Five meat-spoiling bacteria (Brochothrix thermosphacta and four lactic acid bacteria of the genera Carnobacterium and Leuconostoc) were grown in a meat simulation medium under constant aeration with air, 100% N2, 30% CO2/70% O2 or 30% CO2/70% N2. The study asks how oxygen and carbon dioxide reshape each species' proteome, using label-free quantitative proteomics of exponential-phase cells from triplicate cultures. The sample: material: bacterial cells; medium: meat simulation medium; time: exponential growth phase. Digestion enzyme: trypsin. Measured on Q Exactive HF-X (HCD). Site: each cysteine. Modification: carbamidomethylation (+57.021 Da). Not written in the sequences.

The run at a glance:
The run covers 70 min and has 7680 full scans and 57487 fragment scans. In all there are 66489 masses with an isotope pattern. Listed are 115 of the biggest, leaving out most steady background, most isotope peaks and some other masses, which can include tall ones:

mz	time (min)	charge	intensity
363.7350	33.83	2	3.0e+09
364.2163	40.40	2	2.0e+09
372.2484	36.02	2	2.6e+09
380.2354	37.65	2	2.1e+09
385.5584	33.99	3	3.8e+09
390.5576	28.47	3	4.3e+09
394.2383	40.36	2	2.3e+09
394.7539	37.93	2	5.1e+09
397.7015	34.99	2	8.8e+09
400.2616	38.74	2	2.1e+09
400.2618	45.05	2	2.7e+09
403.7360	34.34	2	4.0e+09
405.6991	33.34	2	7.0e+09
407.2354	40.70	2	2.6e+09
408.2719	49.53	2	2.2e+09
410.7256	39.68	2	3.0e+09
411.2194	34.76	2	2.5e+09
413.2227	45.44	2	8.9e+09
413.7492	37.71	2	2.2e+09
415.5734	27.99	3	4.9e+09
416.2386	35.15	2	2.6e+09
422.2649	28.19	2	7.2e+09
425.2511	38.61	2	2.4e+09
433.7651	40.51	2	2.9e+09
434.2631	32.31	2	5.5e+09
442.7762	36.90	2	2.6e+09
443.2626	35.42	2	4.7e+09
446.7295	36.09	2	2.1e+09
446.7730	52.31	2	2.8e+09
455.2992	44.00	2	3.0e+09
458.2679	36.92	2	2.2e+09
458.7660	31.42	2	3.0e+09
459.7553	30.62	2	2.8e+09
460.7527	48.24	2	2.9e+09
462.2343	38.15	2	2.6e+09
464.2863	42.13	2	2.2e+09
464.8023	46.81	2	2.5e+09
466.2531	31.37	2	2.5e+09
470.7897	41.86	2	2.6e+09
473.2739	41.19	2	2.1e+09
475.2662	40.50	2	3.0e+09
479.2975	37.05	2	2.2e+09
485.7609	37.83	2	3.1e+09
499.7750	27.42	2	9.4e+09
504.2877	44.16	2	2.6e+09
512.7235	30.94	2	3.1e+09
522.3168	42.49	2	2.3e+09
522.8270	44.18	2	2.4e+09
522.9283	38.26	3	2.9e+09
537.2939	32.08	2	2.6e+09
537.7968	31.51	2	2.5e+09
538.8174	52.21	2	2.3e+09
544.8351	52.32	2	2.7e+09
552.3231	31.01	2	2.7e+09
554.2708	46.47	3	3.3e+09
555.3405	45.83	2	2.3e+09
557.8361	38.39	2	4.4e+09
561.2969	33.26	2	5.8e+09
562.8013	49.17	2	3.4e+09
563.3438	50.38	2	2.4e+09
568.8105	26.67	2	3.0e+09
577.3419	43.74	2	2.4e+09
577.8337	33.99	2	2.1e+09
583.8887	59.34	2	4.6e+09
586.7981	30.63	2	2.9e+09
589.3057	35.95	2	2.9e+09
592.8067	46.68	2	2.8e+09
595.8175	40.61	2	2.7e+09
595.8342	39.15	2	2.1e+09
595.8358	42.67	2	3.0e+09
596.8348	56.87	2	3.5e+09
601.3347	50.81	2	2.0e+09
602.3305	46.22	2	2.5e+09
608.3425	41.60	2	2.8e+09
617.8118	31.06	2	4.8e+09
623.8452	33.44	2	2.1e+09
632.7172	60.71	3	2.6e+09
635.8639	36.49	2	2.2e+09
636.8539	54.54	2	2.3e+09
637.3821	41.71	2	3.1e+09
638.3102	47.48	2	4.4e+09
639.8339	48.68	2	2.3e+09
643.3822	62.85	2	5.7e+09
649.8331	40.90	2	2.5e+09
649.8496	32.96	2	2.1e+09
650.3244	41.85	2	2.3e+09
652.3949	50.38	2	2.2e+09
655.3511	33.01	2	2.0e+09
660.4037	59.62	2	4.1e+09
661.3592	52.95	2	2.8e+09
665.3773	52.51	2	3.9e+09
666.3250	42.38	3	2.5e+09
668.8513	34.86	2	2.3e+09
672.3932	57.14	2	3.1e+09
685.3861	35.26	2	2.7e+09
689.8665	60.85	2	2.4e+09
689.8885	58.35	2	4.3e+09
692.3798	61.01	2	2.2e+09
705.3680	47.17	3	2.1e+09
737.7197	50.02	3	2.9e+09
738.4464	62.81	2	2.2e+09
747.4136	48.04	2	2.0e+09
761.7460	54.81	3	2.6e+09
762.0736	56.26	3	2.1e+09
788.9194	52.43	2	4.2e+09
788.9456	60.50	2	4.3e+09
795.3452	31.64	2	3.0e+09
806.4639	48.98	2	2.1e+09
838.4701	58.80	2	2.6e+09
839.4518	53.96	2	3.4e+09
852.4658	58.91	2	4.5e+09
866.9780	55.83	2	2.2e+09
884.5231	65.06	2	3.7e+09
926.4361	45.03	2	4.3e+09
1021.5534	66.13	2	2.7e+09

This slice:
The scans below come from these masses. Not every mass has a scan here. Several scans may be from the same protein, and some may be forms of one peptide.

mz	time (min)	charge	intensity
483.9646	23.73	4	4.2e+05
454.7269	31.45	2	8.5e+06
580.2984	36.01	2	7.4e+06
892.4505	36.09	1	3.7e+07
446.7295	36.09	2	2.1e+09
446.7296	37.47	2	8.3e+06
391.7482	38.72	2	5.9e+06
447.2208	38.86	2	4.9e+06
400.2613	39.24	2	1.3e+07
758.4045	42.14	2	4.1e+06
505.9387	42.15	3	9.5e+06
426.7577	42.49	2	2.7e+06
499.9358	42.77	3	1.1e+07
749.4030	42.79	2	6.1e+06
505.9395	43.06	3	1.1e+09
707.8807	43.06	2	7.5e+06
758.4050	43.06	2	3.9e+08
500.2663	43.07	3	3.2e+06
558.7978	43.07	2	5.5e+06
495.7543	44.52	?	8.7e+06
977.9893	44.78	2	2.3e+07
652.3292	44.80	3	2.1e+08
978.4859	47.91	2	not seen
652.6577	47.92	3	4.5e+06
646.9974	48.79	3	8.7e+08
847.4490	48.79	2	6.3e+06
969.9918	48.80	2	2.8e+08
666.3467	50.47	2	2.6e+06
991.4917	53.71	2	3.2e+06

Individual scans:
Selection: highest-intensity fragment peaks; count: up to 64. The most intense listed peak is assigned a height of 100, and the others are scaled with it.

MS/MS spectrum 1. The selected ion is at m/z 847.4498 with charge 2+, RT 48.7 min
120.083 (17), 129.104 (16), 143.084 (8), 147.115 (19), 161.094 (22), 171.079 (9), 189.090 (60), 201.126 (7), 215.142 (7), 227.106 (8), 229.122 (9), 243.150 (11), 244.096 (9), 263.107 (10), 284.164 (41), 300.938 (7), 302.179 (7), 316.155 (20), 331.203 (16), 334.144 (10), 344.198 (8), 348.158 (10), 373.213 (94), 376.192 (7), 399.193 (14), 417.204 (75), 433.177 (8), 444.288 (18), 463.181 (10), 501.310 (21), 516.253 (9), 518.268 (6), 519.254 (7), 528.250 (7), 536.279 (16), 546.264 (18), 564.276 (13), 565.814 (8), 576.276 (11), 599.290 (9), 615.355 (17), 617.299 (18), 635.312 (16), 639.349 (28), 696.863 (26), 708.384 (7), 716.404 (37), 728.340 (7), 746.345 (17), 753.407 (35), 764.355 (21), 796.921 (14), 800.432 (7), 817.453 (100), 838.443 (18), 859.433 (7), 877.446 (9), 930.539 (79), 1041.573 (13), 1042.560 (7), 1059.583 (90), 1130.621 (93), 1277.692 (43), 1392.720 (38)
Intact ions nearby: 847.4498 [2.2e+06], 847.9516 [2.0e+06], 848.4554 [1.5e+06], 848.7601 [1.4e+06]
Peptide candidates: {"TSLDFAEITTNKPEK": "high"}
Protein: Large ribosomal subunit protein uL2 (rplB, A0A1D2JV97)
Annotated peaks: 147.115 -> y1, 373.213 -> y3, 501.310 -> y4, 615.355 -> y5, 716.404 -> y6, 817.453 -> y7, 930.539 -> y8, 1059.583 -> y9, 1130.621 -> y10, 565.814 -> y10++, 1277.692 -> y11, 639.349 -> y11++, 1392.720 -> y12, 696.863 -> y12++, 753.407 -> y13++, 796.921 -> y14++, 189.090 -> b2, 302.179 -> b3, 417.204 -> b4, 564.276 -> b5, 635.312 -> b6, 764.355 -> b7, 877.446 -> b8, 129.104 -> y1-H2O, 800.432 -> y7-NH3, 1041.573 -> y9-H2O, 1042.560 -> y9-NH3, 171.079 -> b2-H2O, 284.164 -> b3-H2O, 399.193 -> b4-H2O, 546.264 -> b5-H2O, 617.299 -> b6-H2O, 746.345 -> b7-H2O, 859.433 -> b8-H2O, 161.094 -> a2, 536.279 -> a5, 838.443 -> precursor-H2O++, 201.126 -> SL internal, 215.142 -> IT internal, 227.106 -> PE internal, 229.122 -> LD internal, 243.150 -> NK internal, 263.107 -> DF internal, 316.155 -> SLD internal, 334.144 -> DFA internal, 344.198 -> TNK internal, 348.158 -> FAE internal, 376.192 -> LDF internal, 120.083 -> Imm-F

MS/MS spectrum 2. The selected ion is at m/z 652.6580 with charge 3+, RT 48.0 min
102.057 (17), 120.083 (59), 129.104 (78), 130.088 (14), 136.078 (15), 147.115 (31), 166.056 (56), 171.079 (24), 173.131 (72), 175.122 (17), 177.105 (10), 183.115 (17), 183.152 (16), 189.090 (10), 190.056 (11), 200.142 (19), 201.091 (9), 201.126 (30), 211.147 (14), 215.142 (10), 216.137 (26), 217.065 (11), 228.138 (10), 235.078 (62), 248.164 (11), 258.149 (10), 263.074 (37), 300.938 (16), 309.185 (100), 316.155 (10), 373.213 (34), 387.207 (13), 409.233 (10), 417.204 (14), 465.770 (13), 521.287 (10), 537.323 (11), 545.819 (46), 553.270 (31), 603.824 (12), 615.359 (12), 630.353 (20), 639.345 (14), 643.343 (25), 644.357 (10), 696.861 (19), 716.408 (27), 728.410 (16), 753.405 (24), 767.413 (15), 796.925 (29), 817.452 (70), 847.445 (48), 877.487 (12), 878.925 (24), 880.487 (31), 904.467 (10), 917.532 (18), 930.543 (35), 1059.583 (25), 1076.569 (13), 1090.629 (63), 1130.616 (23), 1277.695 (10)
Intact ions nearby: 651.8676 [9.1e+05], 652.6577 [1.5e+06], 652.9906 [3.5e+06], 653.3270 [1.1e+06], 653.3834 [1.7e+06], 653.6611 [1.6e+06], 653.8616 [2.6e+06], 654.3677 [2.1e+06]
Relative to scan 1, the neutral mass is about 262.07 Da heavier. Recurring here: that scan's y8, y9, y10, y11, y11++, y12++, y13++ and y14++.
Peptide candidates: {"N[+0.9840]M[+15.9949]TSLDFAEITTNKPEK": "high"}
Protein: Large ribosomal subunit protein uL2 (rplB, A0A1D2JV97)
Annotated peaks: 147.115 -> y1, 373.213 -> y3, 615.359 -> y5, 716.408 -> y6, 817.452 -> y7, 409.233 -> y7++, 930.543 -> y8, 465.770 -> y8++, 1059.583 -> y9, 1130.616 -> y10, 1277.695 -> y11, 639.345 -> y11++, 696.861 -> y12++, 753.405 -> y13++, 796.925 -> y14++, 847.445 -> y15++, 263.074 -> b2, 129.104 -> y1-H2O, 130.088 -> y1-NH3, 258.149 -> y2-H2O, 521.287 -> y9-H2O++, 630.353 -> y11-H2O++, 235.078 -> a2, 316.155 -> SLD internal, 417.204 -> TSLD internal, 102.057 -> Imm-E, 120.083 -> Imm-F

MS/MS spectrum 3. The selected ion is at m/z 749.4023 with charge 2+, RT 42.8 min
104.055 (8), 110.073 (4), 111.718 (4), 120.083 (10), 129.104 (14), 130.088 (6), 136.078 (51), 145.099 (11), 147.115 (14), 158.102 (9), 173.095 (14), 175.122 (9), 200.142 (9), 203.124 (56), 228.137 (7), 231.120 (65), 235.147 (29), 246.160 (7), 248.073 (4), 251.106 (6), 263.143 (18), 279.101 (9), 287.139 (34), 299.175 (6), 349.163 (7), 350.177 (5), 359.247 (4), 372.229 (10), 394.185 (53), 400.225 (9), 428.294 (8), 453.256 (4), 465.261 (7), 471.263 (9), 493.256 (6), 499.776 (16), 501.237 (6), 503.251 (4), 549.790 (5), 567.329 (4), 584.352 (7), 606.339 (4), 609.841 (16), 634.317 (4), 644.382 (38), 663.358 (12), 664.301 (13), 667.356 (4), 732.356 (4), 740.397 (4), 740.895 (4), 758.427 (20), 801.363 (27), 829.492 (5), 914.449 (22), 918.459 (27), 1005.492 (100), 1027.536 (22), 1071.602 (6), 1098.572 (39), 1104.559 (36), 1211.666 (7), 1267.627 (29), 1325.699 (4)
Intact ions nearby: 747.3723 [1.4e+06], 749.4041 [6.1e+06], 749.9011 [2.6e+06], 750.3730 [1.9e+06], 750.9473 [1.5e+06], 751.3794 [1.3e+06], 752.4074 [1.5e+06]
Peptide candidates: {"TANIALIHYAD[-18.0106]GEK": "low", "TANIALIHYADGE[-18.0106]K": "very low"}
Protein: Large ribosomal subunit protein uL2 (rplB, A0A1D2JV97)
Annotated peaks for the first candidate: 147.115 -> y1, 501.237 -> y5, 664.301 -> y6, 801.363 -> y7, 914.449 -> y8, 1027.536 -> y9, 1098.572 -> y10, 549.790 -> y10++, 1211.666 -> y11, 606.339 -> y11++, 1325.699 -> y12, 663.358 -> y12++, 173.095 -> b2, 287.139 -> b3, 400.225 -> b4, 471.263 -> b5, 584.352 -> b6, 129.104 -> y1-H2O, 130.088 -> y1-NH3, 453.256 -> b5-H2O, 145.099 -> a2, 372.229 -> a4, 740.397 -> precursor-H2O++, 299.175 -> ANI internal, 110.073 -> Imm-H, 136.078 -> Imm-Y, 740.895 -> precursor-H2O++ M+1

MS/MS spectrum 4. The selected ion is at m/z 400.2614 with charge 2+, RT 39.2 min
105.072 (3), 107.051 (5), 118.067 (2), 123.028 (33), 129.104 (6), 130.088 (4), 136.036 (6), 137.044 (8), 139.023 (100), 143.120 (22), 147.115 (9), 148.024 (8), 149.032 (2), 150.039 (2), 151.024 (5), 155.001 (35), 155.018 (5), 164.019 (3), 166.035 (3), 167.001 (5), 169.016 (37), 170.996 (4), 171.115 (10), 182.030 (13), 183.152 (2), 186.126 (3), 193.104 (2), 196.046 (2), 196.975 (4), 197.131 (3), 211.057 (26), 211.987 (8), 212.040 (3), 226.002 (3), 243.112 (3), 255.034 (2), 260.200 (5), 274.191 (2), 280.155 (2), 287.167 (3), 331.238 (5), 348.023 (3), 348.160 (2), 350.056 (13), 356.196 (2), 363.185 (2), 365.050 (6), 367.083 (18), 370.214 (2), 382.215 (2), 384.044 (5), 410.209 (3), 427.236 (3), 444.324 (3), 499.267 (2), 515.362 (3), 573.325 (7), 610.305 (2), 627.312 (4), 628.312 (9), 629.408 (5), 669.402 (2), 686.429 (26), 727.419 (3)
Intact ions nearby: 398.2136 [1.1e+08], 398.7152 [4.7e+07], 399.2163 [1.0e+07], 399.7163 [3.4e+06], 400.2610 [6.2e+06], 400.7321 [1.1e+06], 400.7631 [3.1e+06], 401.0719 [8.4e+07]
Peptide candidates: {"IGNALALK": "high"}
Protein: Large ribosomal subunit protein uL2 (rplB, A0A1D2JV97)
Annotated peaks: 147.115 -> y1, 260.200 -> y2, 331.238 -> y3, 444.324 -> y4, 515.362 -> y5, 629.408 -> y6, 686.429 -> y7, 171.115 -> b2, 356.196 -> b4, 129.104 -> y1-H2O, 130.088 -> y1-NH3, 669.402 -> y7-NH3, 143.120 -> a2

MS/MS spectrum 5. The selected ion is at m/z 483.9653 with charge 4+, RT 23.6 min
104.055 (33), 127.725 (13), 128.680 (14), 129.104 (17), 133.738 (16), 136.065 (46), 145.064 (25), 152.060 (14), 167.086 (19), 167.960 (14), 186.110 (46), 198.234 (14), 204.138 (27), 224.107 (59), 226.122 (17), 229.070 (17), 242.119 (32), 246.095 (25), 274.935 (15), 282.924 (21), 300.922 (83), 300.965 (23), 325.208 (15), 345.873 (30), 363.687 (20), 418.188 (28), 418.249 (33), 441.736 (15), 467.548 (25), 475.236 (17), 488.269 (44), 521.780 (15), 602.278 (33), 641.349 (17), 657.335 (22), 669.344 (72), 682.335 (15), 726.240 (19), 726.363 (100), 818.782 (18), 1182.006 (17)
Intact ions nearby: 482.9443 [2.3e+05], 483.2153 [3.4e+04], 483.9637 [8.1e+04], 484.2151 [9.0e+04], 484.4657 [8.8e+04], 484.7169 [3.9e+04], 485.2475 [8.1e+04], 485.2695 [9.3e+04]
Peptide candidates: none found

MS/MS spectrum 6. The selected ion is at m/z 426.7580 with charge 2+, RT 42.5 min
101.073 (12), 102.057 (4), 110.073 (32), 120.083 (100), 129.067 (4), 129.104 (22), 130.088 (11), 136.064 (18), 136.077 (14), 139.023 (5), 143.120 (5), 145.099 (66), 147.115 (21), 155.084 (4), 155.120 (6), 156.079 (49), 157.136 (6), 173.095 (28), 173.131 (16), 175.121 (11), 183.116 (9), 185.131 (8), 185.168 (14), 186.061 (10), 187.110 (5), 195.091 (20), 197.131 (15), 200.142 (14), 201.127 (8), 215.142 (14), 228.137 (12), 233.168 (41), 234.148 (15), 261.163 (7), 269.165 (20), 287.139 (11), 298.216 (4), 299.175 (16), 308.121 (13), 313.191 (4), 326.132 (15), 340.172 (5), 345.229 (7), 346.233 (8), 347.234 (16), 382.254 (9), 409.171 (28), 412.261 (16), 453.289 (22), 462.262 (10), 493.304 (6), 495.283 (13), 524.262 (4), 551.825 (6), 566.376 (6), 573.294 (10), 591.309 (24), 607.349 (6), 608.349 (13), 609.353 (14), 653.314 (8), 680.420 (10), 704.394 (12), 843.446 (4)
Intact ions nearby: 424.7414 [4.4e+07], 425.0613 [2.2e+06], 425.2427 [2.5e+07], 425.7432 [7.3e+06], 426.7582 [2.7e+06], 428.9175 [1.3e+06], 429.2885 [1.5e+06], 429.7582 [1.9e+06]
Peptide candidates: {"TANIALIH": "high"}
Protein: Large ribosomal subunit protein uL2 (rplB, A0A1D2JV97)
Annotated peaks: 156.079 -> y1, 269.165 -> y2, 382.254 -> y3, 453.289 -> y4, 566.376 -> y5, 680.420 -> y6, 173.095 -> b2, 287.139 -> b3, 155.084 -> b2-H2O, 145.099 -> a2, 298.216 -> IAL internal, 299.175 -> ANI internal, 412.261 -> NIAL internal, 110.073 -> Imm-H

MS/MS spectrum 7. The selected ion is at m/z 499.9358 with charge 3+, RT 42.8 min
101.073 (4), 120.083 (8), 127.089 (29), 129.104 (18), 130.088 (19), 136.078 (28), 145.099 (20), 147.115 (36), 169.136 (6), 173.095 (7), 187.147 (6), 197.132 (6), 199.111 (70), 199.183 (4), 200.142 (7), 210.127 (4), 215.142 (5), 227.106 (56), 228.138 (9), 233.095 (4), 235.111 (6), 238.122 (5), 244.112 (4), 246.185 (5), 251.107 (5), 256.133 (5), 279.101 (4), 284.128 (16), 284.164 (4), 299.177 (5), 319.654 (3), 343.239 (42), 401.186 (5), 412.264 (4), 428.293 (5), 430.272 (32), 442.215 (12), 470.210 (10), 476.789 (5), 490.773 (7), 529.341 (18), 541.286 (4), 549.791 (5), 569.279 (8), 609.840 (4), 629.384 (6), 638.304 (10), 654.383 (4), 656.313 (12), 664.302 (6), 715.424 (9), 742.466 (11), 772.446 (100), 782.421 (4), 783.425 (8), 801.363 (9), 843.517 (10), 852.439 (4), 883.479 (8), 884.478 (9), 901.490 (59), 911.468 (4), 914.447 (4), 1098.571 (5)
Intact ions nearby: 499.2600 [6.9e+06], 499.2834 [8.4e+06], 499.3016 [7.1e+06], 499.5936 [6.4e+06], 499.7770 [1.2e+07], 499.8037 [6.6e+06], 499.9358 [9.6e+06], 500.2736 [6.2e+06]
Peptide candidates: {"TANIALIHYAD[-18.0106]GEK": "very low", "TANIALIHYADGE[-18.0106]K": "very low"}
Protein: Large ribosomal subunit protein uL2 (rplB, A0A1D2JV97), if the peptide is right
Annotated peaks for the first candidate: 147.115 -> y1, 664.302 -> y6, 801.363 -> y7, 401.186 -> y7++, 914.447 -> y8, 1098.571 -> y10, 549.791 -> y10++, 173.095 -> b2, 129.104 -> y1-H2O, 130.088 -> y1-NH3, 490.773 -> b9-NH3++, 145.099 -> a2, 136.078 -> Imm-Y

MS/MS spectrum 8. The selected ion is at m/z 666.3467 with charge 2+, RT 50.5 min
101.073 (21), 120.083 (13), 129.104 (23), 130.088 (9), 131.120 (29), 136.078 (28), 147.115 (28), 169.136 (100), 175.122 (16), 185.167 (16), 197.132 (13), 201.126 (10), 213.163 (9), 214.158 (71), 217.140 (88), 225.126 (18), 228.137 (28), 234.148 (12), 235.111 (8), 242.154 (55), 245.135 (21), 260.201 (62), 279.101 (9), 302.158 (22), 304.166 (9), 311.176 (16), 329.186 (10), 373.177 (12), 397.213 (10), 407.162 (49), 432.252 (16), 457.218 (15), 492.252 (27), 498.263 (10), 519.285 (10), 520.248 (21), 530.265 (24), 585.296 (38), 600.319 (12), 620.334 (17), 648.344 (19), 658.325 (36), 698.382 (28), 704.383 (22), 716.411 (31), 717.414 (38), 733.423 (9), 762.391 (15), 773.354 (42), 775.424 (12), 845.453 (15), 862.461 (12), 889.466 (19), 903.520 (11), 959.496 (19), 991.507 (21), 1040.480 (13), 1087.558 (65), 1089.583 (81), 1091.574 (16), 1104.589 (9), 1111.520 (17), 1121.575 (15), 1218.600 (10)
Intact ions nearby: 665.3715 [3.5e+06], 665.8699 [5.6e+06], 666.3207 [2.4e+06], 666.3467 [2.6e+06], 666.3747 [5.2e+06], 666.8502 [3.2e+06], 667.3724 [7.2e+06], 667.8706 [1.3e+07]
Peptide candidates: {"LMGANFISTYSK": "high"}
Protein: Pentapeptide repeat-containing protein (CNY62_04520, A0A291KES3)
Annotated peaks: 147.115 -> y1, 234.148 -> y2, 397.213 -> y3, 498.263 -> y4, 585.296 -> y5, 698.382 -> y6, 845.453 -> y7, 959.496 -> y8, 1087.558 -> y10, 1218.600 -> y11, 245.135 -> b2, 302.158 -> b3, 129.104 -> y1-H2O, 130.088 -> y1-NH3, 217.140 -> a2, 120.083 -> Imm-F, 136.078 -> Imm-Y
Looks chimeric with: KGFAEASAYDAIDGAPEER [z=3] - 175.122 -> y1, 304.166 -> y2, 530.265 -> y4, 658.325 -> y6, 762.391 -> b8, 773.354 -> y7, 1040.480 -> b10, 1111.520 -> b11

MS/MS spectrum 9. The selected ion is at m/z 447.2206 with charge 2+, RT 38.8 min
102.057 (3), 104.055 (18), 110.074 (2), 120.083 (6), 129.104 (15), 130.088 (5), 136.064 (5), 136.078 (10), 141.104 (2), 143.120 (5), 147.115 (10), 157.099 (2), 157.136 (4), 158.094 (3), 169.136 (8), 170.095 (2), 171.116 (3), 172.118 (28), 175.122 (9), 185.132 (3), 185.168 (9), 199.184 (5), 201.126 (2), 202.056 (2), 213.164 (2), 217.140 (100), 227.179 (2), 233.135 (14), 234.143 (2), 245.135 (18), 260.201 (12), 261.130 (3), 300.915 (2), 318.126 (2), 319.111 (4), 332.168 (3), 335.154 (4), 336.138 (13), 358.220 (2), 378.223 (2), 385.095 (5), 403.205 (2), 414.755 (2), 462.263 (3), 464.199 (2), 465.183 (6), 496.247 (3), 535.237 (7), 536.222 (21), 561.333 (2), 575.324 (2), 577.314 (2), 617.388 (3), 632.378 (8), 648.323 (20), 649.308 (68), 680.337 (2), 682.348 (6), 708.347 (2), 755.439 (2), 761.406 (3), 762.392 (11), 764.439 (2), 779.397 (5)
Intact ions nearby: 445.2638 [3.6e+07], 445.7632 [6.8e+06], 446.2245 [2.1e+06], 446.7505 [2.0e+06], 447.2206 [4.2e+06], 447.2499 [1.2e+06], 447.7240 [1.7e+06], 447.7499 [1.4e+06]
Peptide candidates: unknown

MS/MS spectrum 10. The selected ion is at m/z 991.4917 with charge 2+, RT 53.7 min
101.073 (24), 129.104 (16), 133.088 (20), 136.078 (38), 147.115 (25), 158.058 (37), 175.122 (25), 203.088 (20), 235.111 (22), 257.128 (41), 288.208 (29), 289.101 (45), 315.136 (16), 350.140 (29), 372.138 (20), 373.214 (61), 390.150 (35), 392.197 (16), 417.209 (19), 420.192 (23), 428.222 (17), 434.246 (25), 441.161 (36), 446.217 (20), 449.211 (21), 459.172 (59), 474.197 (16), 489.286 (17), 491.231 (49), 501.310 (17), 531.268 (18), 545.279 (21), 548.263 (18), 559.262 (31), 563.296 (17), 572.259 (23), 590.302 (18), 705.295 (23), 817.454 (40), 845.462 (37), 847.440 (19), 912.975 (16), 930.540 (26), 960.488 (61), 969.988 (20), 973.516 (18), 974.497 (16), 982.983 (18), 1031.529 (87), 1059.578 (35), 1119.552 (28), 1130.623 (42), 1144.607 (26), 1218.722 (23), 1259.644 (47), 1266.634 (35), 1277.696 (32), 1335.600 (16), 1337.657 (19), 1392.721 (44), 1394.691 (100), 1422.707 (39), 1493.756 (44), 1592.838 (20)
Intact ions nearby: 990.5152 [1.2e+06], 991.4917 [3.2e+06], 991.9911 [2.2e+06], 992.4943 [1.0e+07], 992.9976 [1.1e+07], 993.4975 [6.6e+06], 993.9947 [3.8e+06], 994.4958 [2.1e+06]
Compared with scan 1, the neutral mass is about 288.08 Da heavier. The peaks in common include that scan's y3, y4, y7, y8, y9, y10, y11 and y12. Shifted by that mass: that scan's b4 to 705.295 (b6 here).
Peptide candidates: {"[+43.0058]-NMTSLDFAEITTNKPEK": "fairly high"}
Protein: Large ribosomal subunit protein uL2 (rplB, A0A1D2JV97)
Annotated peaks: 147.115 -> y1, 373.214 -> y3, 501.310 -> y4, 817.454 -> y7, 930.540 -> y8, 1059.578 -> y9, 1130.623 -> y10, 1277.696 -> y11, 1392.721 -> y12, 1592.838 -> y14, 847.440 -> y15++, 912.975 -> y16++, 158.058 -> b1, 289.101 -> b2, 390.150 -> b3, 705.295 -> b6, 129.104 -> y1-H2O, 372.138 -> b3-H2O, 459.172 -> b4-H2O, 572.259 -> b5-H2O, 982.983 -> precursor-NH3++

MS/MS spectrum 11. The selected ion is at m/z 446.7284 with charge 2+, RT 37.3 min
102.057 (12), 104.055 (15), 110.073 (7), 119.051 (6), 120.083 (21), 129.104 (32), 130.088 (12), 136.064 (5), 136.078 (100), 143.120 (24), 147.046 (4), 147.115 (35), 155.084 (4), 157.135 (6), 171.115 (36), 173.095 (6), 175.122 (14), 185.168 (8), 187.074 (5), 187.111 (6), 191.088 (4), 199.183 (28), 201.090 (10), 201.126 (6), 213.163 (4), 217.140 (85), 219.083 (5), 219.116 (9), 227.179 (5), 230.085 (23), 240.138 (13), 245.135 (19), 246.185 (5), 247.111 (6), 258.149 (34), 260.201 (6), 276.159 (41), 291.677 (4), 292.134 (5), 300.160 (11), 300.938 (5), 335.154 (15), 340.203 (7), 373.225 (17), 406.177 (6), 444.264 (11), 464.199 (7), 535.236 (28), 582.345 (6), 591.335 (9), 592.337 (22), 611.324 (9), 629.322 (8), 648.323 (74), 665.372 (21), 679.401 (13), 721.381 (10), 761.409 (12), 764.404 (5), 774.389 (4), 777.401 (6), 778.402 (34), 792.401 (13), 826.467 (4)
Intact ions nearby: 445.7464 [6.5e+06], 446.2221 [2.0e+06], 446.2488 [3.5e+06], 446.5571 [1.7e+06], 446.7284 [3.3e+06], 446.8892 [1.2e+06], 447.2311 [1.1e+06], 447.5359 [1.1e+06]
Peptide candidates: {"MILAECR": "high"}
Protein: Large ribosomal subunit protein uL2 (rplB, A0A1D2JV97)
Annotated peaks: 175.122 -> y1, 335.154 -> y2, 464.199 -> y3, 535.236 -> y4, 648.323 -> y5, 761.409 -> y6, 245.135 -> b2, 217.140 -> a2, 102.057 -> Imm-E, 104.055 -> Imm-M

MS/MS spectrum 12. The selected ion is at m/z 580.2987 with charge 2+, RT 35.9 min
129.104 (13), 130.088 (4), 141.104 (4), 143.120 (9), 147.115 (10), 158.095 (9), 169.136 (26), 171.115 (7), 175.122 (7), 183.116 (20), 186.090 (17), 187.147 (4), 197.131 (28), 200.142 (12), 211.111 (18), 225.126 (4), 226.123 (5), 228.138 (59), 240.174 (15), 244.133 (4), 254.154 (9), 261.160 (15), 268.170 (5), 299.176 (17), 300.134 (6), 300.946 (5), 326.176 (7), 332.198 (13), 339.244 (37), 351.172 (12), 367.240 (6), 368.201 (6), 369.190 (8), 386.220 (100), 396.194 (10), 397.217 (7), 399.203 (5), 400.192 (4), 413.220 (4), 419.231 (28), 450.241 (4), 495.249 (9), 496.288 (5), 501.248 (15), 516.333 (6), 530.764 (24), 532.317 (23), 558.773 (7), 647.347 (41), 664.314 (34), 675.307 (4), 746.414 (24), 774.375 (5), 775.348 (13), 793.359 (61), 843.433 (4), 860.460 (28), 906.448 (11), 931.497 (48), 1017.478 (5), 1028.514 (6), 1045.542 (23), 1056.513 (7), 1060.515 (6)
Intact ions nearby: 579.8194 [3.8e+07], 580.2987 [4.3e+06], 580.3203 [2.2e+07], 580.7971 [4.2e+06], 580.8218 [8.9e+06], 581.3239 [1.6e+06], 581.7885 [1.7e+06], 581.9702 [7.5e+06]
Peptide candidates: {"VAT[-18.0106]IEYDPNR": "fairly high"}
Protein: Large ribosomal subunit protein uL2 (rplB, A0A1D2JV97)
Annotated peaks: 175.122 -> y1, 386.220 -> y3, 501.248 -> y4, 664.314 -> y5, 793.359 -> y6, 906.448 -> y7, 495.249 -> y8++, 1060.515 -> y9, 530.764 -> y9++, 171.115 -> b2, 254.154 -> b3, 367.240 -> b4, 496.288 -> b5, 774.375 -> b7, 158.095 -> y1-NH3, 369.190 -> y3-NH3, 775.348 -> y6-H2O, 143.120 -> a2, 339.244 -> a4, 268.170 -> AT[-18.0106]I internal, 326.176 -> T[-18.0106]IE internal, 397.217 -> AT[-18.0106]IE internal

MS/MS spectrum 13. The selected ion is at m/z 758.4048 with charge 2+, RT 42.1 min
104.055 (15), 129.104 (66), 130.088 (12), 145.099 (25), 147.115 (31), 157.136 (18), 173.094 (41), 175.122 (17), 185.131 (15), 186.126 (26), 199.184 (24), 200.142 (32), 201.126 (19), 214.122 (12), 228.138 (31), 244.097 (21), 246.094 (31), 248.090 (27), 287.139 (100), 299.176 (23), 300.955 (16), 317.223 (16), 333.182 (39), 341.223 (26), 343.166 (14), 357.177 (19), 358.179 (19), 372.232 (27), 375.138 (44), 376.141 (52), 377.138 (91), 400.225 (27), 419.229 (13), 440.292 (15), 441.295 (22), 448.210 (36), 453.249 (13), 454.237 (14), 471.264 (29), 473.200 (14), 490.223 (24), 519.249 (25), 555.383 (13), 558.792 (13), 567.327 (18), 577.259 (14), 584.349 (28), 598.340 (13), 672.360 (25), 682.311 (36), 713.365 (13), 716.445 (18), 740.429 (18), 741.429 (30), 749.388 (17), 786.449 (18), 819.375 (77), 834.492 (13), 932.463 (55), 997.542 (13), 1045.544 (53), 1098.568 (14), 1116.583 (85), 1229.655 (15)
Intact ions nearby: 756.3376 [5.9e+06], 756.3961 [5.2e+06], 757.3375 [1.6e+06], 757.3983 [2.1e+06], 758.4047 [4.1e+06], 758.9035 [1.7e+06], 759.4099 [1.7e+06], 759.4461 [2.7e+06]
Against scan 6, this peptide measures about 663.29 Da heavier. The peaks in common include scan 6's b2 and b3. Shifted by that mass: scan 6's y1 to 819.375 (y7 here), y2 to 932.463 (y8 here), y3 to 1045.544 (y9 here), y4 to 1116.583 (y10 here).
Peptide candidates: {"TANIALIHYADGEK": "high"}
Protein: Large ribosomal subunit protein uL2 (rplB, A0A1D2JV97)
Annotated peaks: 147.115 -> y1, 333.182 -> y3, 448.210 -> y4, 519.249 -> y5, 682.311 -> y6, 819.375 -> y7, 932.463 -> y8, 1045.544 -> y9, 1116.583 -> y10, 558.792 -> y10++, 672.360 -> y12++, 173.094 -> b2, 287.139 -> b3, 400.225 -> b4, 471.264 -> b5, 584.349 -> b6, 834.492 -> b8, 129.104 -> y1-H2O, 130.088 -> y1-NH3, 1098.568 -> y10-H2O, 453.249 -> b5-H2O, 454.237 -> b5-NH3, 567.327 -> b6-NH3, 145.099 -> a2, 372.232 -> a4, 157.136 -> IA-CO internal, 185.131 -> IA internal, 200.142 -> NI-CO internal, 228.138 -> NI internal, 244.097 -> ADG internal, 299.176 -> ANI internal

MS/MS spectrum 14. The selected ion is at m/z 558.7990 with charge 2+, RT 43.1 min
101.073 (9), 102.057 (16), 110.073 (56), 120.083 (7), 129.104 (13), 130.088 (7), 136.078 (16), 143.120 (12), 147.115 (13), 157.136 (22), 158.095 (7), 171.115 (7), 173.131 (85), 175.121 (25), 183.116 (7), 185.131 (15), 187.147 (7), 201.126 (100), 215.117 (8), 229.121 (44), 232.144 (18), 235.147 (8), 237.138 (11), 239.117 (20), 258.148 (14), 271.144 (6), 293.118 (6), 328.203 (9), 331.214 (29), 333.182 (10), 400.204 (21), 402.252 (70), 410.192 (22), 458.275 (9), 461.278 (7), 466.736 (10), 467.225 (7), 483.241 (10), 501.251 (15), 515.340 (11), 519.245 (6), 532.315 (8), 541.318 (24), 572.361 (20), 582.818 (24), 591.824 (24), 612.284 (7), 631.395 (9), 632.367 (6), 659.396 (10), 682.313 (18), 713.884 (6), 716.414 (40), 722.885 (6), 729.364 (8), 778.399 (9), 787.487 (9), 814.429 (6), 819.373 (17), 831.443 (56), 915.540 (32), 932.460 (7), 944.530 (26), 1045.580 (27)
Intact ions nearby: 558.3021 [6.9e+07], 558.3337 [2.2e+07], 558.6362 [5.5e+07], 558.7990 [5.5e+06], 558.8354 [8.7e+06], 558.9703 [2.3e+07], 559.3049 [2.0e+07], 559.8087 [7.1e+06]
Against scan 13, this peptide measures about 399.21 Da lighter. Shared peaks include that scan's y1, y3, y5, y6, y7 and y8. Shifted by that mass: that scan's b6 to 185.131 (b2 here).
Peptide candidates: {"ALIHYADGEK": "fairly high"}
Protein: Large ribosomal subunit protein uL2 (rplB, A0A1D2JV97)
Annotated peaks: 147.115 -> y1, 333.182 -> y3, 519.245 -> y5, 682.313 -> y6, 819.373 -> y7, 410.192 -> y7++, 932.460 -> y8, 466.736 -> y8++, 185.131 -> b2, 129.104 -> y1-H2O, 130.088 -> y1-NH3, 258.148 -> y2-H2O, 157.136 -> a2, 102.057 -> Imm-E, 110.073 -> Imm-H, 136.078 -> Imm-Y

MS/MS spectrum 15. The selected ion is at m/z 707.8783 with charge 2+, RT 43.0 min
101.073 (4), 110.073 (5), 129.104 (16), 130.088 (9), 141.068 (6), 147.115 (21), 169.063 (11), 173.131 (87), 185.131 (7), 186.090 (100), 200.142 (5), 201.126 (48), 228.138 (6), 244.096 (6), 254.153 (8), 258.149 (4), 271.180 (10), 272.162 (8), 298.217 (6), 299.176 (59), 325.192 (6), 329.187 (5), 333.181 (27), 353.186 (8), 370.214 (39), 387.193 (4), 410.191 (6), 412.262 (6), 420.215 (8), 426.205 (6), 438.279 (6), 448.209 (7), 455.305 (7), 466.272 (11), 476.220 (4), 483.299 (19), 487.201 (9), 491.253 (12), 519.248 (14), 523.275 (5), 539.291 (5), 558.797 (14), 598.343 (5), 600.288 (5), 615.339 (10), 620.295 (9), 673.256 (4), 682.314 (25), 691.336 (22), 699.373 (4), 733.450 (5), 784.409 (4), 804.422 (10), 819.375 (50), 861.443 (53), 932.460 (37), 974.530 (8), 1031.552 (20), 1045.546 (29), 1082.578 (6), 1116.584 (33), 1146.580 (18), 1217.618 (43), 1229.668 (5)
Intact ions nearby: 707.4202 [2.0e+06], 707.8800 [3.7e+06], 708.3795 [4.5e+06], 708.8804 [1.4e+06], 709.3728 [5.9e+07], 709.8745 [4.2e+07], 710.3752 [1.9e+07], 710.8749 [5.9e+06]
Compared with scan 13, this peptide measures about 101.05 Da lighter. Recurring here: that scan's y4, y5, y6, y7, y8, y9, y10 and y10++. Moved by the same mass: that scan's b3 to 186.090 (b2 here), b4 to 299.176 (b3 here), b5 to 370.214 (b4 here), b6 to 483.299 (b5 here), b8 to 733.450 (b7 here).
Peptide candidates: {"ANIALIHYADGEK": "high"}
Protein: Large ribosomal subunit protein uL2 (rplB, A0A1D2JV97)
Annotated peaks: 147.115 -> y1, 333.181 -> y3, 448.209 -> y4, 519.248 -> y5, 682.314 -> y6, 819.375 -> y7, 410.191 -> y7++, 932.460 -> y8, 1045.546 -> y9, 523.275 -> y9++, 1116.584 -> y10, 558.797 -> y10++, 1229.668 -> y11, 615.339 -> y11++, 186.090 -> b2, 299.176 -> b3, 370.214 -> b4, 483.299 -> b5, 733.450 -> b7, 1082.578 -> b10, 129.104 -> y1-H2O, 130.088 -> y1-NH3, 258.149 -> y2-H2O, 169.063 -> b2-NH3, 353.186 -> b4-NH3, 466.272 -> b5-NH3, 271.180 -> a3, 455.305 -> a5, 699.373 -> precursor-NH3++, 185.131 -> IA internal, 200.142 -> NI-CO internal, 228.138 -> NI internal, 244.096 -> ADG internal, 298.217 -> IAL internal, 412.262 -> NIAL internal, 487.201 -> HYAD internal, 110.073 -> Imm-H

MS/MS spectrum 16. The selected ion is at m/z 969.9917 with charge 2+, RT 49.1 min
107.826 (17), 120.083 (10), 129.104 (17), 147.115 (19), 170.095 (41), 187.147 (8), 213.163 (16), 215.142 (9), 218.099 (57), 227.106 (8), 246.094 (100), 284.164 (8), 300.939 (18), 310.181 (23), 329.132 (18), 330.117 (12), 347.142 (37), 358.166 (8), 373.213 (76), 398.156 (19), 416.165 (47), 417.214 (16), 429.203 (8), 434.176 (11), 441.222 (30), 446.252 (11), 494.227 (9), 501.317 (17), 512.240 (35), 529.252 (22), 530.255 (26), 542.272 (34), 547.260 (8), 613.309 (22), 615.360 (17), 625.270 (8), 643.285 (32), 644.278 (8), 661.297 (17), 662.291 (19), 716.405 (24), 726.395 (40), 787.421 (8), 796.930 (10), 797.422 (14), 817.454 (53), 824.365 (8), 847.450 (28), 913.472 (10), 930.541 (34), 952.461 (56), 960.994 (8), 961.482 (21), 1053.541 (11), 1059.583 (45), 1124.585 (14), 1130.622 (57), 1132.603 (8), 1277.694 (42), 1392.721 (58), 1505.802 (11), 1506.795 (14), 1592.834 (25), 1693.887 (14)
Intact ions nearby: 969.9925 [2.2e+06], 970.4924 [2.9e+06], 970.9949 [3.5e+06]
Against scan 10, the neutral mass is about 43.00 Da lighter. Shared peaks include that scan's y7, y8, y9, y10, y11, y12, y14 and y15++. Moved by the same mass: that scan's b2 to 246.094, b3 to 347.142, b6 to 662.291.
Peptide candidates: {"NMTSLDFAEITTNKPEK": "high"}
Protein: Large ribosomal subunit protein uL2 (rplB, A0A1D2JV97)
Annotated peaks: 147.115 -> y1, 373.213 -> y3, 615.360 -> y5, 716.405 -> y6, 817.454 -> y7, 930.541 -> y8, 1059.583 -> y9, 1130.622 -> y10, 1277.694 -> y11, 1392.721 -> y12, 1505.802 -> y13, 1592.834 -> y14, 796.930 -> y14++, 1693.887 -> y15, 847.450 -> y15++, 246.094 -> b2, 347.142 -> b3, 434.176 -> b4, 547.260 -> b5, 662.291 -> b6, 129.104 -> y1-H2O, 329.132 -> b3-H2O, 330.117 -> b3-NH3, 416.165 -> b4-H2O, 529.252 -> b5-H2O, 644.278 -> b6-H2O, 218.099 -> a2, 960.994 -> precursor-H2O++, 961.482 -> precursor-NH3++, 187.147 -> IT-CO internal, 215.142 -> IT internal, 227.106 -> PE internal, 120.083 -> Imm-F, 1506.795 -> y13 M+1

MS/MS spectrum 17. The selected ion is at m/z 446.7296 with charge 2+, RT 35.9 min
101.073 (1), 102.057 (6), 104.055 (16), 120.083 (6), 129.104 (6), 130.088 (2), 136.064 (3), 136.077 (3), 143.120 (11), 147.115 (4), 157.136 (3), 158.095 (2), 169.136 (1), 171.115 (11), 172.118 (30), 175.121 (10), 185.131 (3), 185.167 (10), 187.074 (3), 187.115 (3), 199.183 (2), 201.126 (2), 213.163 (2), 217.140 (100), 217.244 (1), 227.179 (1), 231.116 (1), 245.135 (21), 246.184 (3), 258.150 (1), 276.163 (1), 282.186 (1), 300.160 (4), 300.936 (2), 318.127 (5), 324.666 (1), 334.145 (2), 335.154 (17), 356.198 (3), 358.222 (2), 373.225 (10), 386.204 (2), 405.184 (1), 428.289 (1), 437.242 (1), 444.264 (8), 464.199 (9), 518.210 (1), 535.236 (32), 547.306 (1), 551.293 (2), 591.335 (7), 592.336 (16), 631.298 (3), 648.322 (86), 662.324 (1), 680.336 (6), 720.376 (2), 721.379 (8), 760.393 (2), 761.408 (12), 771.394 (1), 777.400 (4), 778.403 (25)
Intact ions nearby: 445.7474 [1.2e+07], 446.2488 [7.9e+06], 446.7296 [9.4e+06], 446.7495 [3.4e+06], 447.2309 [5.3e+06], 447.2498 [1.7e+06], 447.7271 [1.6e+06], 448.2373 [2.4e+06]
Same precursor as scan 11. Shared peaks include that scan's b2, y1, y2, y3, y4, y5 and y6.
Peptide candidates: {"MILAECR": "high"}
Protein: Large ribosomal subunit protein uL2 (rplB, A0A1D2JV97)
Annotated peaks: 175.121 -> y1, 335.154 -> y2, 464.199 -> y3, 535.236 -> y4, 648.322 -> y5, 324.666 -> y5++, 761.408 -> y6, 245.135 -> b2, 358.222 -> b3, 158.095 -> y1-NH3, 318.127 -> y2-NH3, 518.210 -> y4-NH3, 631.298 -> y5-NH3, 217.140 -> a2, 157.136 -> LA-CO internal, 185.131 -> LA internal, 199.183 -> IL-CO internal, 227.179 -> IL internal, 102.057 -> Imm-E, 104.055 -> Imm-M

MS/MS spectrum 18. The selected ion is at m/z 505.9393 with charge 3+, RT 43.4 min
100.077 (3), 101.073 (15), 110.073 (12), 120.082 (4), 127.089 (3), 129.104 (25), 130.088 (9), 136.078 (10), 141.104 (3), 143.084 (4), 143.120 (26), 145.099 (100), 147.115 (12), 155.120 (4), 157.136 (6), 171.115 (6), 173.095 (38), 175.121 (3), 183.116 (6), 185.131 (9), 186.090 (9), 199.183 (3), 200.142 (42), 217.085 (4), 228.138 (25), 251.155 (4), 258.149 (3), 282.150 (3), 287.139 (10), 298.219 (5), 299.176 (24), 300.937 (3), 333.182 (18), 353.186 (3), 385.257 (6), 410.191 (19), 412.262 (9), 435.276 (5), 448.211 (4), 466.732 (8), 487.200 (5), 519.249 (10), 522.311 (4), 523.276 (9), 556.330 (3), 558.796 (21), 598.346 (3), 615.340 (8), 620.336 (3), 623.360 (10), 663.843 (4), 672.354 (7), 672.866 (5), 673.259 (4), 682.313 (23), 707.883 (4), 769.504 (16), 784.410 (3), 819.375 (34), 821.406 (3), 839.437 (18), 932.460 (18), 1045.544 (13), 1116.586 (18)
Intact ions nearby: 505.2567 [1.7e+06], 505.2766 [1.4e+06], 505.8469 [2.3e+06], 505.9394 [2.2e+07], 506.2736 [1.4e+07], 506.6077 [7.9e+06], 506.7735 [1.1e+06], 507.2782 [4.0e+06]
Same neutral mass as scan 13, in a different charge state. Recurring here: scan 13's y5, y6, y7, y8, y9, y10, y10++ and y12++.
Peptide candidates: {"TANIALIHYADGEK": "high"}
Protein: Large ribosomal subunit protein uL2 (rplB, A0A1D2JV97)
Annotated peaks: 147.115 -> y1, 333.182 -> y3, 448.211 -> y4, 519.249 -> y5, 682.313 -> y6, 819.375 -> y7, 410.191 -> y7++, 932.460 -> y8, 466.732 -> y8++, 1045.544 -> y9, 523.276 -> y9++, 1116.586 -> y10, 558.796 -> y10++, 615.340 -> y11++, 672.354 -> y12++, 707.883 -> y13++, 173.095 -> b2, 287.139 -> b3, 129.104 -> y1-H2O, 130.088 -> y1-NH3, 258.149 -> y2-H2O, 663.843 -> y12-NH3++, 145.099 -> a2, 157.136 -> IA-CO internal, 185.131 -> IA internal, 186.090 -> AN internal, 200.142 -> NI-CO internal, 228.138 -> NI internal, 251.155 -> IH internal, 298.219 -> IAL internal, 299.176 -> ANI internal, 412.262 -> NIAL internal, 435.276 -> ALIH internal, 487.200 -> HYAD internal, 110.073 -> Imm-H, 136.078 -> Imm-Y

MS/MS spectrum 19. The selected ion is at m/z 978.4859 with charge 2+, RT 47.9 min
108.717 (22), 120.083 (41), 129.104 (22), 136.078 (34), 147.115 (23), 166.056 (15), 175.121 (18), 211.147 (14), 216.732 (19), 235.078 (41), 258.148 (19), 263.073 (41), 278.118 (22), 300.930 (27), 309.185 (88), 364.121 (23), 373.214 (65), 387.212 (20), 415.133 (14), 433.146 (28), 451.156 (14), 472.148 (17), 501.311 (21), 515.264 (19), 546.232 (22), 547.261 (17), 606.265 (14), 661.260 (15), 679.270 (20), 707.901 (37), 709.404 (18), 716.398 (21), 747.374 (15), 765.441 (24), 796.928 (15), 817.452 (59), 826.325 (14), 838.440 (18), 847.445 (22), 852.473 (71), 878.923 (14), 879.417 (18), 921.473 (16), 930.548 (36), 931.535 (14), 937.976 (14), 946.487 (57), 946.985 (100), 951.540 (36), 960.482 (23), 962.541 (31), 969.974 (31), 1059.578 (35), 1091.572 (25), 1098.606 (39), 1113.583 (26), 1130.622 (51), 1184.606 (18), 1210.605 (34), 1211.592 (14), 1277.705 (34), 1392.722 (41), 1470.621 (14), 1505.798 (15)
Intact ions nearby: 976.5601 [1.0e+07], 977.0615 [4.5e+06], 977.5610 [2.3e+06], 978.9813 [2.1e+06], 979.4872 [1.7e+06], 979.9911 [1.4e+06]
Same neutral mass as scan 2, in a different charge state and at about the same time. Recurring here: that scan's y6, y7, y8, y9, y10, y11, y14++ and y15++.
Peptide candidates: {"N[+0.9840]M[+15.9949]TSLDFAEITTNKPEK": "high"}
Protein: Large ribosomal subunit protein uL2 (rplB, A0A1D2JV97)
Annotated peaks: 147.115 -> y1, 373.214 -> y3, 501.311 -> y4, 716.398 -> y6, 817.452 -> y7, 930.548 -> y8, 1059.578 -> y9, 1130.622 -> y10, 1277.705 -> y11, 1392.722 -> y12, 1505.798 -> y13, 796.928 -> y14++, 847.445 -> y15++, 263.073 -> b2, 364.121 -> b3, 451.156 -> b4, 679.270 -> b6, 129.104 -> y1-H2O, 258.148 -> y2-H2O, 1113.583 -> y10-NH3, 838.440 -> y15-H2O++, 433.146 -> b4-H2O, 546.232 -> b5-H2O, 661.260 -> b6-H2O, 235.078 -> a2, 946.487 -> precursor-CH4SO++, 969.974 -> precursor-NH3++, 120.083 -> Imm-F, 946.985 -> precursor-CH4SO++ M+1

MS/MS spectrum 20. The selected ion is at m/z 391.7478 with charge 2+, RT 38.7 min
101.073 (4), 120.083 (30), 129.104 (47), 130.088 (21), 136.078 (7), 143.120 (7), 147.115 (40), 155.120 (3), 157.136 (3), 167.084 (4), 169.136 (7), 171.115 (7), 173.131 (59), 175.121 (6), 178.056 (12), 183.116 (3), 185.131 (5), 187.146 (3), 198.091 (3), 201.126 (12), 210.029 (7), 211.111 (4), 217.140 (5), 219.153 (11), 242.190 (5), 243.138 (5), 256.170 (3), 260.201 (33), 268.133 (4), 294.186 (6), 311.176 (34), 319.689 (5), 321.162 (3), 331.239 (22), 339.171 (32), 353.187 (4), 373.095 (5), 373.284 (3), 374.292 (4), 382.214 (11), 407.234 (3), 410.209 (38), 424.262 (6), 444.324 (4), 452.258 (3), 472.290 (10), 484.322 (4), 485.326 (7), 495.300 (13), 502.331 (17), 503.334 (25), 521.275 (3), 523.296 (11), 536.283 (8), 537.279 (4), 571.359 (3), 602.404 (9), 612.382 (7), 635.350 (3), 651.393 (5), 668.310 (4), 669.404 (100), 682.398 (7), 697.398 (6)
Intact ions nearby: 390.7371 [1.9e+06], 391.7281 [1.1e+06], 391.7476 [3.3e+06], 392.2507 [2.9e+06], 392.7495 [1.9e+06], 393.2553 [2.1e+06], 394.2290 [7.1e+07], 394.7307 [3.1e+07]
Compared with scan 4, this peptide measures about 17.03 Da lighter. The peaks in common include scan 4's b2, y1, y2, y3 and y4. Moved by the same mass: that scan's b4 to 339.171, y6 to 612.382, y7 to 669.404.
Peptide candidates: {"IGN[-17.0265]ALALK": "medium"}
Protein: Large ribosomal subunit protein uL2 (rplB, A0A1D2JV97), if the peptide is right
Annotated peaks: 147.115 -> y1, 260.201 -> y2, 331.239 -> y3, 444.324 -> y4, 612.382 -> y6, 669.404 -> y7, 171.115 -> b2, 268.133 -> b3, 339.171 -> b4, 452.258 -> b5, 523.296 -> b6, 129.104 -> y1-H2O, 130.088 -> y1-NH3, 242.190 -> y2-H2O, 321.162 -> b4-H2O, 143.120 -> a2, 311.176 -> a4, 424.262 -> a5, 495.300 -> a6, 256.170 -> ALA internal, 353.187 -> N[-17.0265]ALA internal

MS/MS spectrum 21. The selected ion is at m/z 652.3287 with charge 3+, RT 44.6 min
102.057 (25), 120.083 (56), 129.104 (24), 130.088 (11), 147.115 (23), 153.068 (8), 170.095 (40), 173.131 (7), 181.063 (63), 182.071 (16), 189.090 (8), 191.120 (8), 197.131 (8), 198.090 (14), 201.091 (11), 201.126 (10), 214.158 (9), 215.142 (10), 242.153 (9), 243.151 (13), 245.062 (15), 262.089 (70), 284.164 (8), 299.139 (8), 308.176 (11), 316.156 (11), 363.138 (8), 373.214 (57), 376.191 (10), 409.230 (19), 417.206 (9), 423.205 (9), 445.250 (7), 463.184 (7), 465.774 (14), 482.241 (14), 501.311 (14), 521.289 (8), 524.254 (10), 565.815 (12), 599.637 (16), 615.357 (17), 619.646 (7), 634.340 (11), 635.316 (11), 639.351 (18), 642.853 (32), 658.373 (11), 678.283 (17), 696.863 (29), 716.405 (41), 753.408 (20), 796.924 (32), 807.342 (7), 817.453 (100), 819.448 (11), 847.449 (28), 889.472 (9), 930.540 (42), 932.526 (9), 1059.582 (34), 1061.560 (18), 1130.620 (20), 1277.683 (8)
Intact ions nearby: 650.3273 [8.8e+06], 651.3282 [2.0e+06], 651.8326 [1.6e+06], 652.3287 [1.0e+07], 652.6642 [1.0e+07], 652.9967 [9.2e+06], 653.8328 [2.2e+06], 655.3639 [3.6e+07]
Compared with scan 2, the neutral mass is about 0.99 Da lighter. Recurring here: scan 2's y9, y10, y11, y11++, y12++, y13++, y14++ and y15++. Moved by the same mass: that scan's b2 to 262.089.
Peptide candidates: {"NM[+15.9949]TSLDFAEITTNKPEK": "high"}
Protein: Large ribosomal subunit protein uL2 (rplB, A0A1D2JV97)
Annotated peaks: 147.115 -> y1, 373.214 -> y3, 501.311 -> y4, 615.357 -> y5, 716.405 -> y6, 817.453 -> y7, 409.230 -> y7++, 930.540 -> y8, 465.774 -> y8++, 1059.582 -> y9, 1130.620 -> y10, 565.815 -> y10++, 1277.683 -> y11, 639.351 -> y11++, 696.863 -> y12++, 753.408 -> y13++, 796.924 -> y14++, 847.449 -> y15++, 262.089 -> b2, 363.138 -> b3, 678.283 -> b6, 129.104 -> y1-H2O, 130.088 -> y1-NH3, 242.153 -> y4-H2O++, 521.289 -> y9-H2O++, 198.090 -> b2-CH4SO, 245.062 -> b2-NH3, 299.139 -> b3-CH4SO, 807.342 -> b7-H2O, 173.131 -> SL-CO internal, 189.090 -> TS internal, 197.131 -> IT-H2O internal, 201.091 -> AE internal, 201.126 -> SL internal, 215.142 -> IT internal, 243.151 -> NK internal, 316.156 -> SLD internal, 376.191 -> LDF internal, 417.206 -> TSLD internal, 445.250 -> TTNK internal, 102.057 -> Imm-E, 120.083 -> Imm-F

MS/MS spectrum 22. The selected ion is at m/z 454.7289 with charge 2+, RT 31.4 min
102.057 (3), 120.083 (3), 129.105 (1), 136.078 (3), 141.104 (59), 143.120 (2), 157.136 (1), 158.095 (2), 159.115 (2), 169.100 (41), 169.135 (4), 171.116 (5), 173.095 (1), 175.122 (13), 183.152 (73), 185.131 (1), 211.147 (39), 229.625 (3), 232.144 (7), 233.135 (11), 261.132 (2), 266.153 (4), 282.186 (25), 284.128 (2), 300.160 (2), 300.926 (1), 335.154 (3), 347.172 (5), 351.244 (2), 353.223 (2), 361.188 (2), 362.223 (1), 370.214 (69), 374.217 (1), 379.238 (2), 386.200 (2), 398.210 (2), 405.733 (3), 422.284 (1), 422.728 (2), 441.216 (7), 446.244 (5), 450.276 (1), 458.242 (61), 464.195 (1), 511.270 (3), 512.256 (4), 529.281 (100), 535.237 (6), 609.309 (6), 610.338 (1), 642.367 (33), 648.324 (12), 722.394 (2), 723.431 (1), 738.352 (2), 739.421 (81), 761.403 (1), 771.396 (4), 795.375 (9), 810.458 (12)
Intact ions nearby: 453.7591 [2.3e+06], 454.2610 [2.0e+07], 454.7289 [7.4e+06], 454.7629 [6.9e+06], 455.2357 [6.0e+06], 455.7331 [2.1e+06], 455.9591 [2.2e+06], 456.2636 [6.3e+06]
Relative to scan 17, this peptide measures about 16.00 Da heavier. Recurring here: that scan's y1, y2, y3, y4, y5 and y6. Moved by the same mass: scan 17's b2 to 261.132, b3 to 374.217.
Peptide candidates: {"M[+15.9949]ILAECR": "fairly high"}
Protein: Large ribosomal subunit protein uL2 (rplB, A0A1D2JV97)
Annotated peaks: 175.122 -> y1, 335.154 -> y2, 464.195 -> y3, 535.237 -> y4, 648.324 -> y5, 761.403 -> y6, 261.132 -> b2, 374.217 -> b3, 158.095 -> y1-NH3, 233.135 -> a2, 422.728 -> precursor-CH4SO++, 102.057 -> Imm-E

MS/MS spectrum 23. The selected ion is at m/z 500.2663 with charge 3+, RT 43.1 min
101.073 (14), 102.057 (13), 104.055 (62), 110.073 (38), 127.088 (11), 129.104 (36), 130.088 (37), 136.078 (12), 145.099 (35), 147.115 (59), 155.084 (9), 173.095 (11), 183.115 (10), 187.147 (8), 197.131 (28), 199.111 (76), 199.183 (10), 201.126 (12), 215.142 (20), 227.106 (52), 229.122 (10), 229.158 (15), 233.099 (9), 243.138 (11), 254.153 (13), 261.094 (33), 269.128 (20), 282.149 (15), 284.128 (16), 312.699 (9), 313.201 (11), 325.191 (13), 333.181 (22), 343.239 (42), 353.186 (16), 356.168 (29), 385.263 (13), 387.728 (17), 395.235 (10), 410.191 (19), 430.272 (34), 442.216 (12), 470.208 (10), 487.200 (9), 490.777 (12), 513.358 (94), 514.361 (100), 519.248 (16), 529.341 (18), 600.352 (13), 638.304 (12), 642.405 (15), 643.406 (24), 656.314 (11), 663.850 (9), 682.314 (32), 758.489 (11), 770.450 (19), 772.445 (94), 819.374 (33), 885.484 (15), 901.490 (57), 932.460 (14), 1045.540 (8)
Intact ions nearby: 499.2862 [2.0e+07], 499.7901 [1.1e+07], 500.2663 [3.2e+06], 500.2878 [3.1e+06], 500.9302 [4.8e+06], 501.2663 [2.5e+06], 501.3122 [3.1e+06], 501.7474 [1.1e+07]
Relative to scan 13, the neutral mass is about 17.02 Da lighter. The peaks in common include scan 13's b2, y1, y3, y5, y6, y7, y8 and y9. Moved by the same mass, divided by the ion's charge: that scan's y12++ to 663.850.
Peptide candidates: {"TAN[-17.0265]IALIHYADGEK": "low"}
Protein: Large ribosomal subunit protein uL2 (rplB, A0A1D2JV97), if the peptide is right
Annotated peaks: 147.115 -> y1, 333.181 -> y3, 519.248 -> y5, 682.314 -> y6, 819.374 -> y7, 410.191 -> y7++, 932.460 -> y8, 1045.540 -> y9, 663.850 -> y12++, 173.095 -> b2, 129.104 -> y1-H2O, 130.088 -> y1-NH3, 155.084 -> b2-H2O, 145.099 -> a2, 282.149 -> AN[-17.0265]I internal, 353.186 -> AN[-17.0265]IA internal, 395.235 -> N[-17.0265]IAL internal, 487.200 -> HYAD internal, 102.057 -> Imm-E, 110.073 -> Imm-H, 136.078 -> Imm-Y

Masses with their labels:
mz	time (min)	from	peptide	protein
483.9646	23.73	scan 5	unknown	-
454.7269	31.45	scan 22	M[+15.9949]ILAECR	rplB
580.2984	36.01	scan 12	VAT[-18.0106]IEYDPNR	rplB
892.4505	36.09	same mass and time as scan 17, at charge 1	MILAECR	rplB
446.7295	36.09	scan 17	MILAECR	rplB
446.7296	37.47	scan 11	MILAECR	rplB
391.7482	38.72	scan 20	IGN[-17.0265]ALALK (uncertain)	rplB, if the peptide is right
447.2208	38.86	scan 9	unknown	-
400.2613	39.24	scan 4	IGNALALK	rplB
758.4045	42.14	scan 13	TANIALIHYADGEK	rplB
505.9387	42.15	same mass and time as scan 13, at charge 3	TANIALIHYADGEK	rplB
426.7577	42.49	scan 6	TANIALIH	rplB
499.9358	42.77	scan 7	TANIALIHYAD[-18.0106]GEK (only a guess)	rplB, if the peptide is right
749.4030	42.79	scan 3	TANIALIHYAD[-18.0106]GEK (site uncertain)	rplB
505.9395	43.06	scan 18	TANIALIHYADGEK	rplB
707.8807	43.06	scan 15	ANIALIHYADGEK	rplB
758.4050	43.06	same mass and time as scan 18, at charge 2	TANIALIHYADGEK	rplB
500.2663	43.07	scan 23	TAN[-17.0265]IALIHYADGEK (uncertain)	rplB, if the peptide is right
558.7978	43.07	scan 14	ALIHYADGEK	rplB
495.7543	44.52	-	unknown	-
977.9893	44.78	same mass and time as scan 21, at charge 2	NM[+15.9949]TSLDFAEITTNKPEK	rplB
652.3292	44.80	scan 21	NM[+15.9949]TSLDFAEITTNKPEK	rplB
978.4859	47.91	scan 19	N[+0.9840]M[+15.9949]TSLDFAEITTNKPEK	rplB
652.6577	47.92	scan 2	N[+0.9840]M[+15.9949]TSLDFAEITTNKPEK	rplB
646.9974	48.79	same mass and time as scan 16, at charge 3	NMTSLDFAEITTNKPEK	rplB
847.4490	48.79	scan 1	TSLDFAEITTNKPEK	rplB
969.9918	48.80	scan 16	NMTSLDFAEITTNKPEK	rplB
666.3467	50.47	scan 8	LMGANFISTYSK	Pentapeptide repeat-containing protein (A0A291KES3)
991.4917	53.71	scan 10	[+43.0058]-NMTSLDFAEITTNKPEK	rplB

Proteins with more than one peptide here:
- Scans 1, 2, 3, 4, 6, 10, 11, 12, 13, 14, 15, 16, 17, 18, 19, 21 and 22: 9 peptides of Large ribosomal subunit protein uL2 (rplB, A0A1D2JV97). These scans cover residues 15-31, 78-101, 126-133 and 184-190 of its 277 residues. Scans 7, 20 and 23 may belong here too.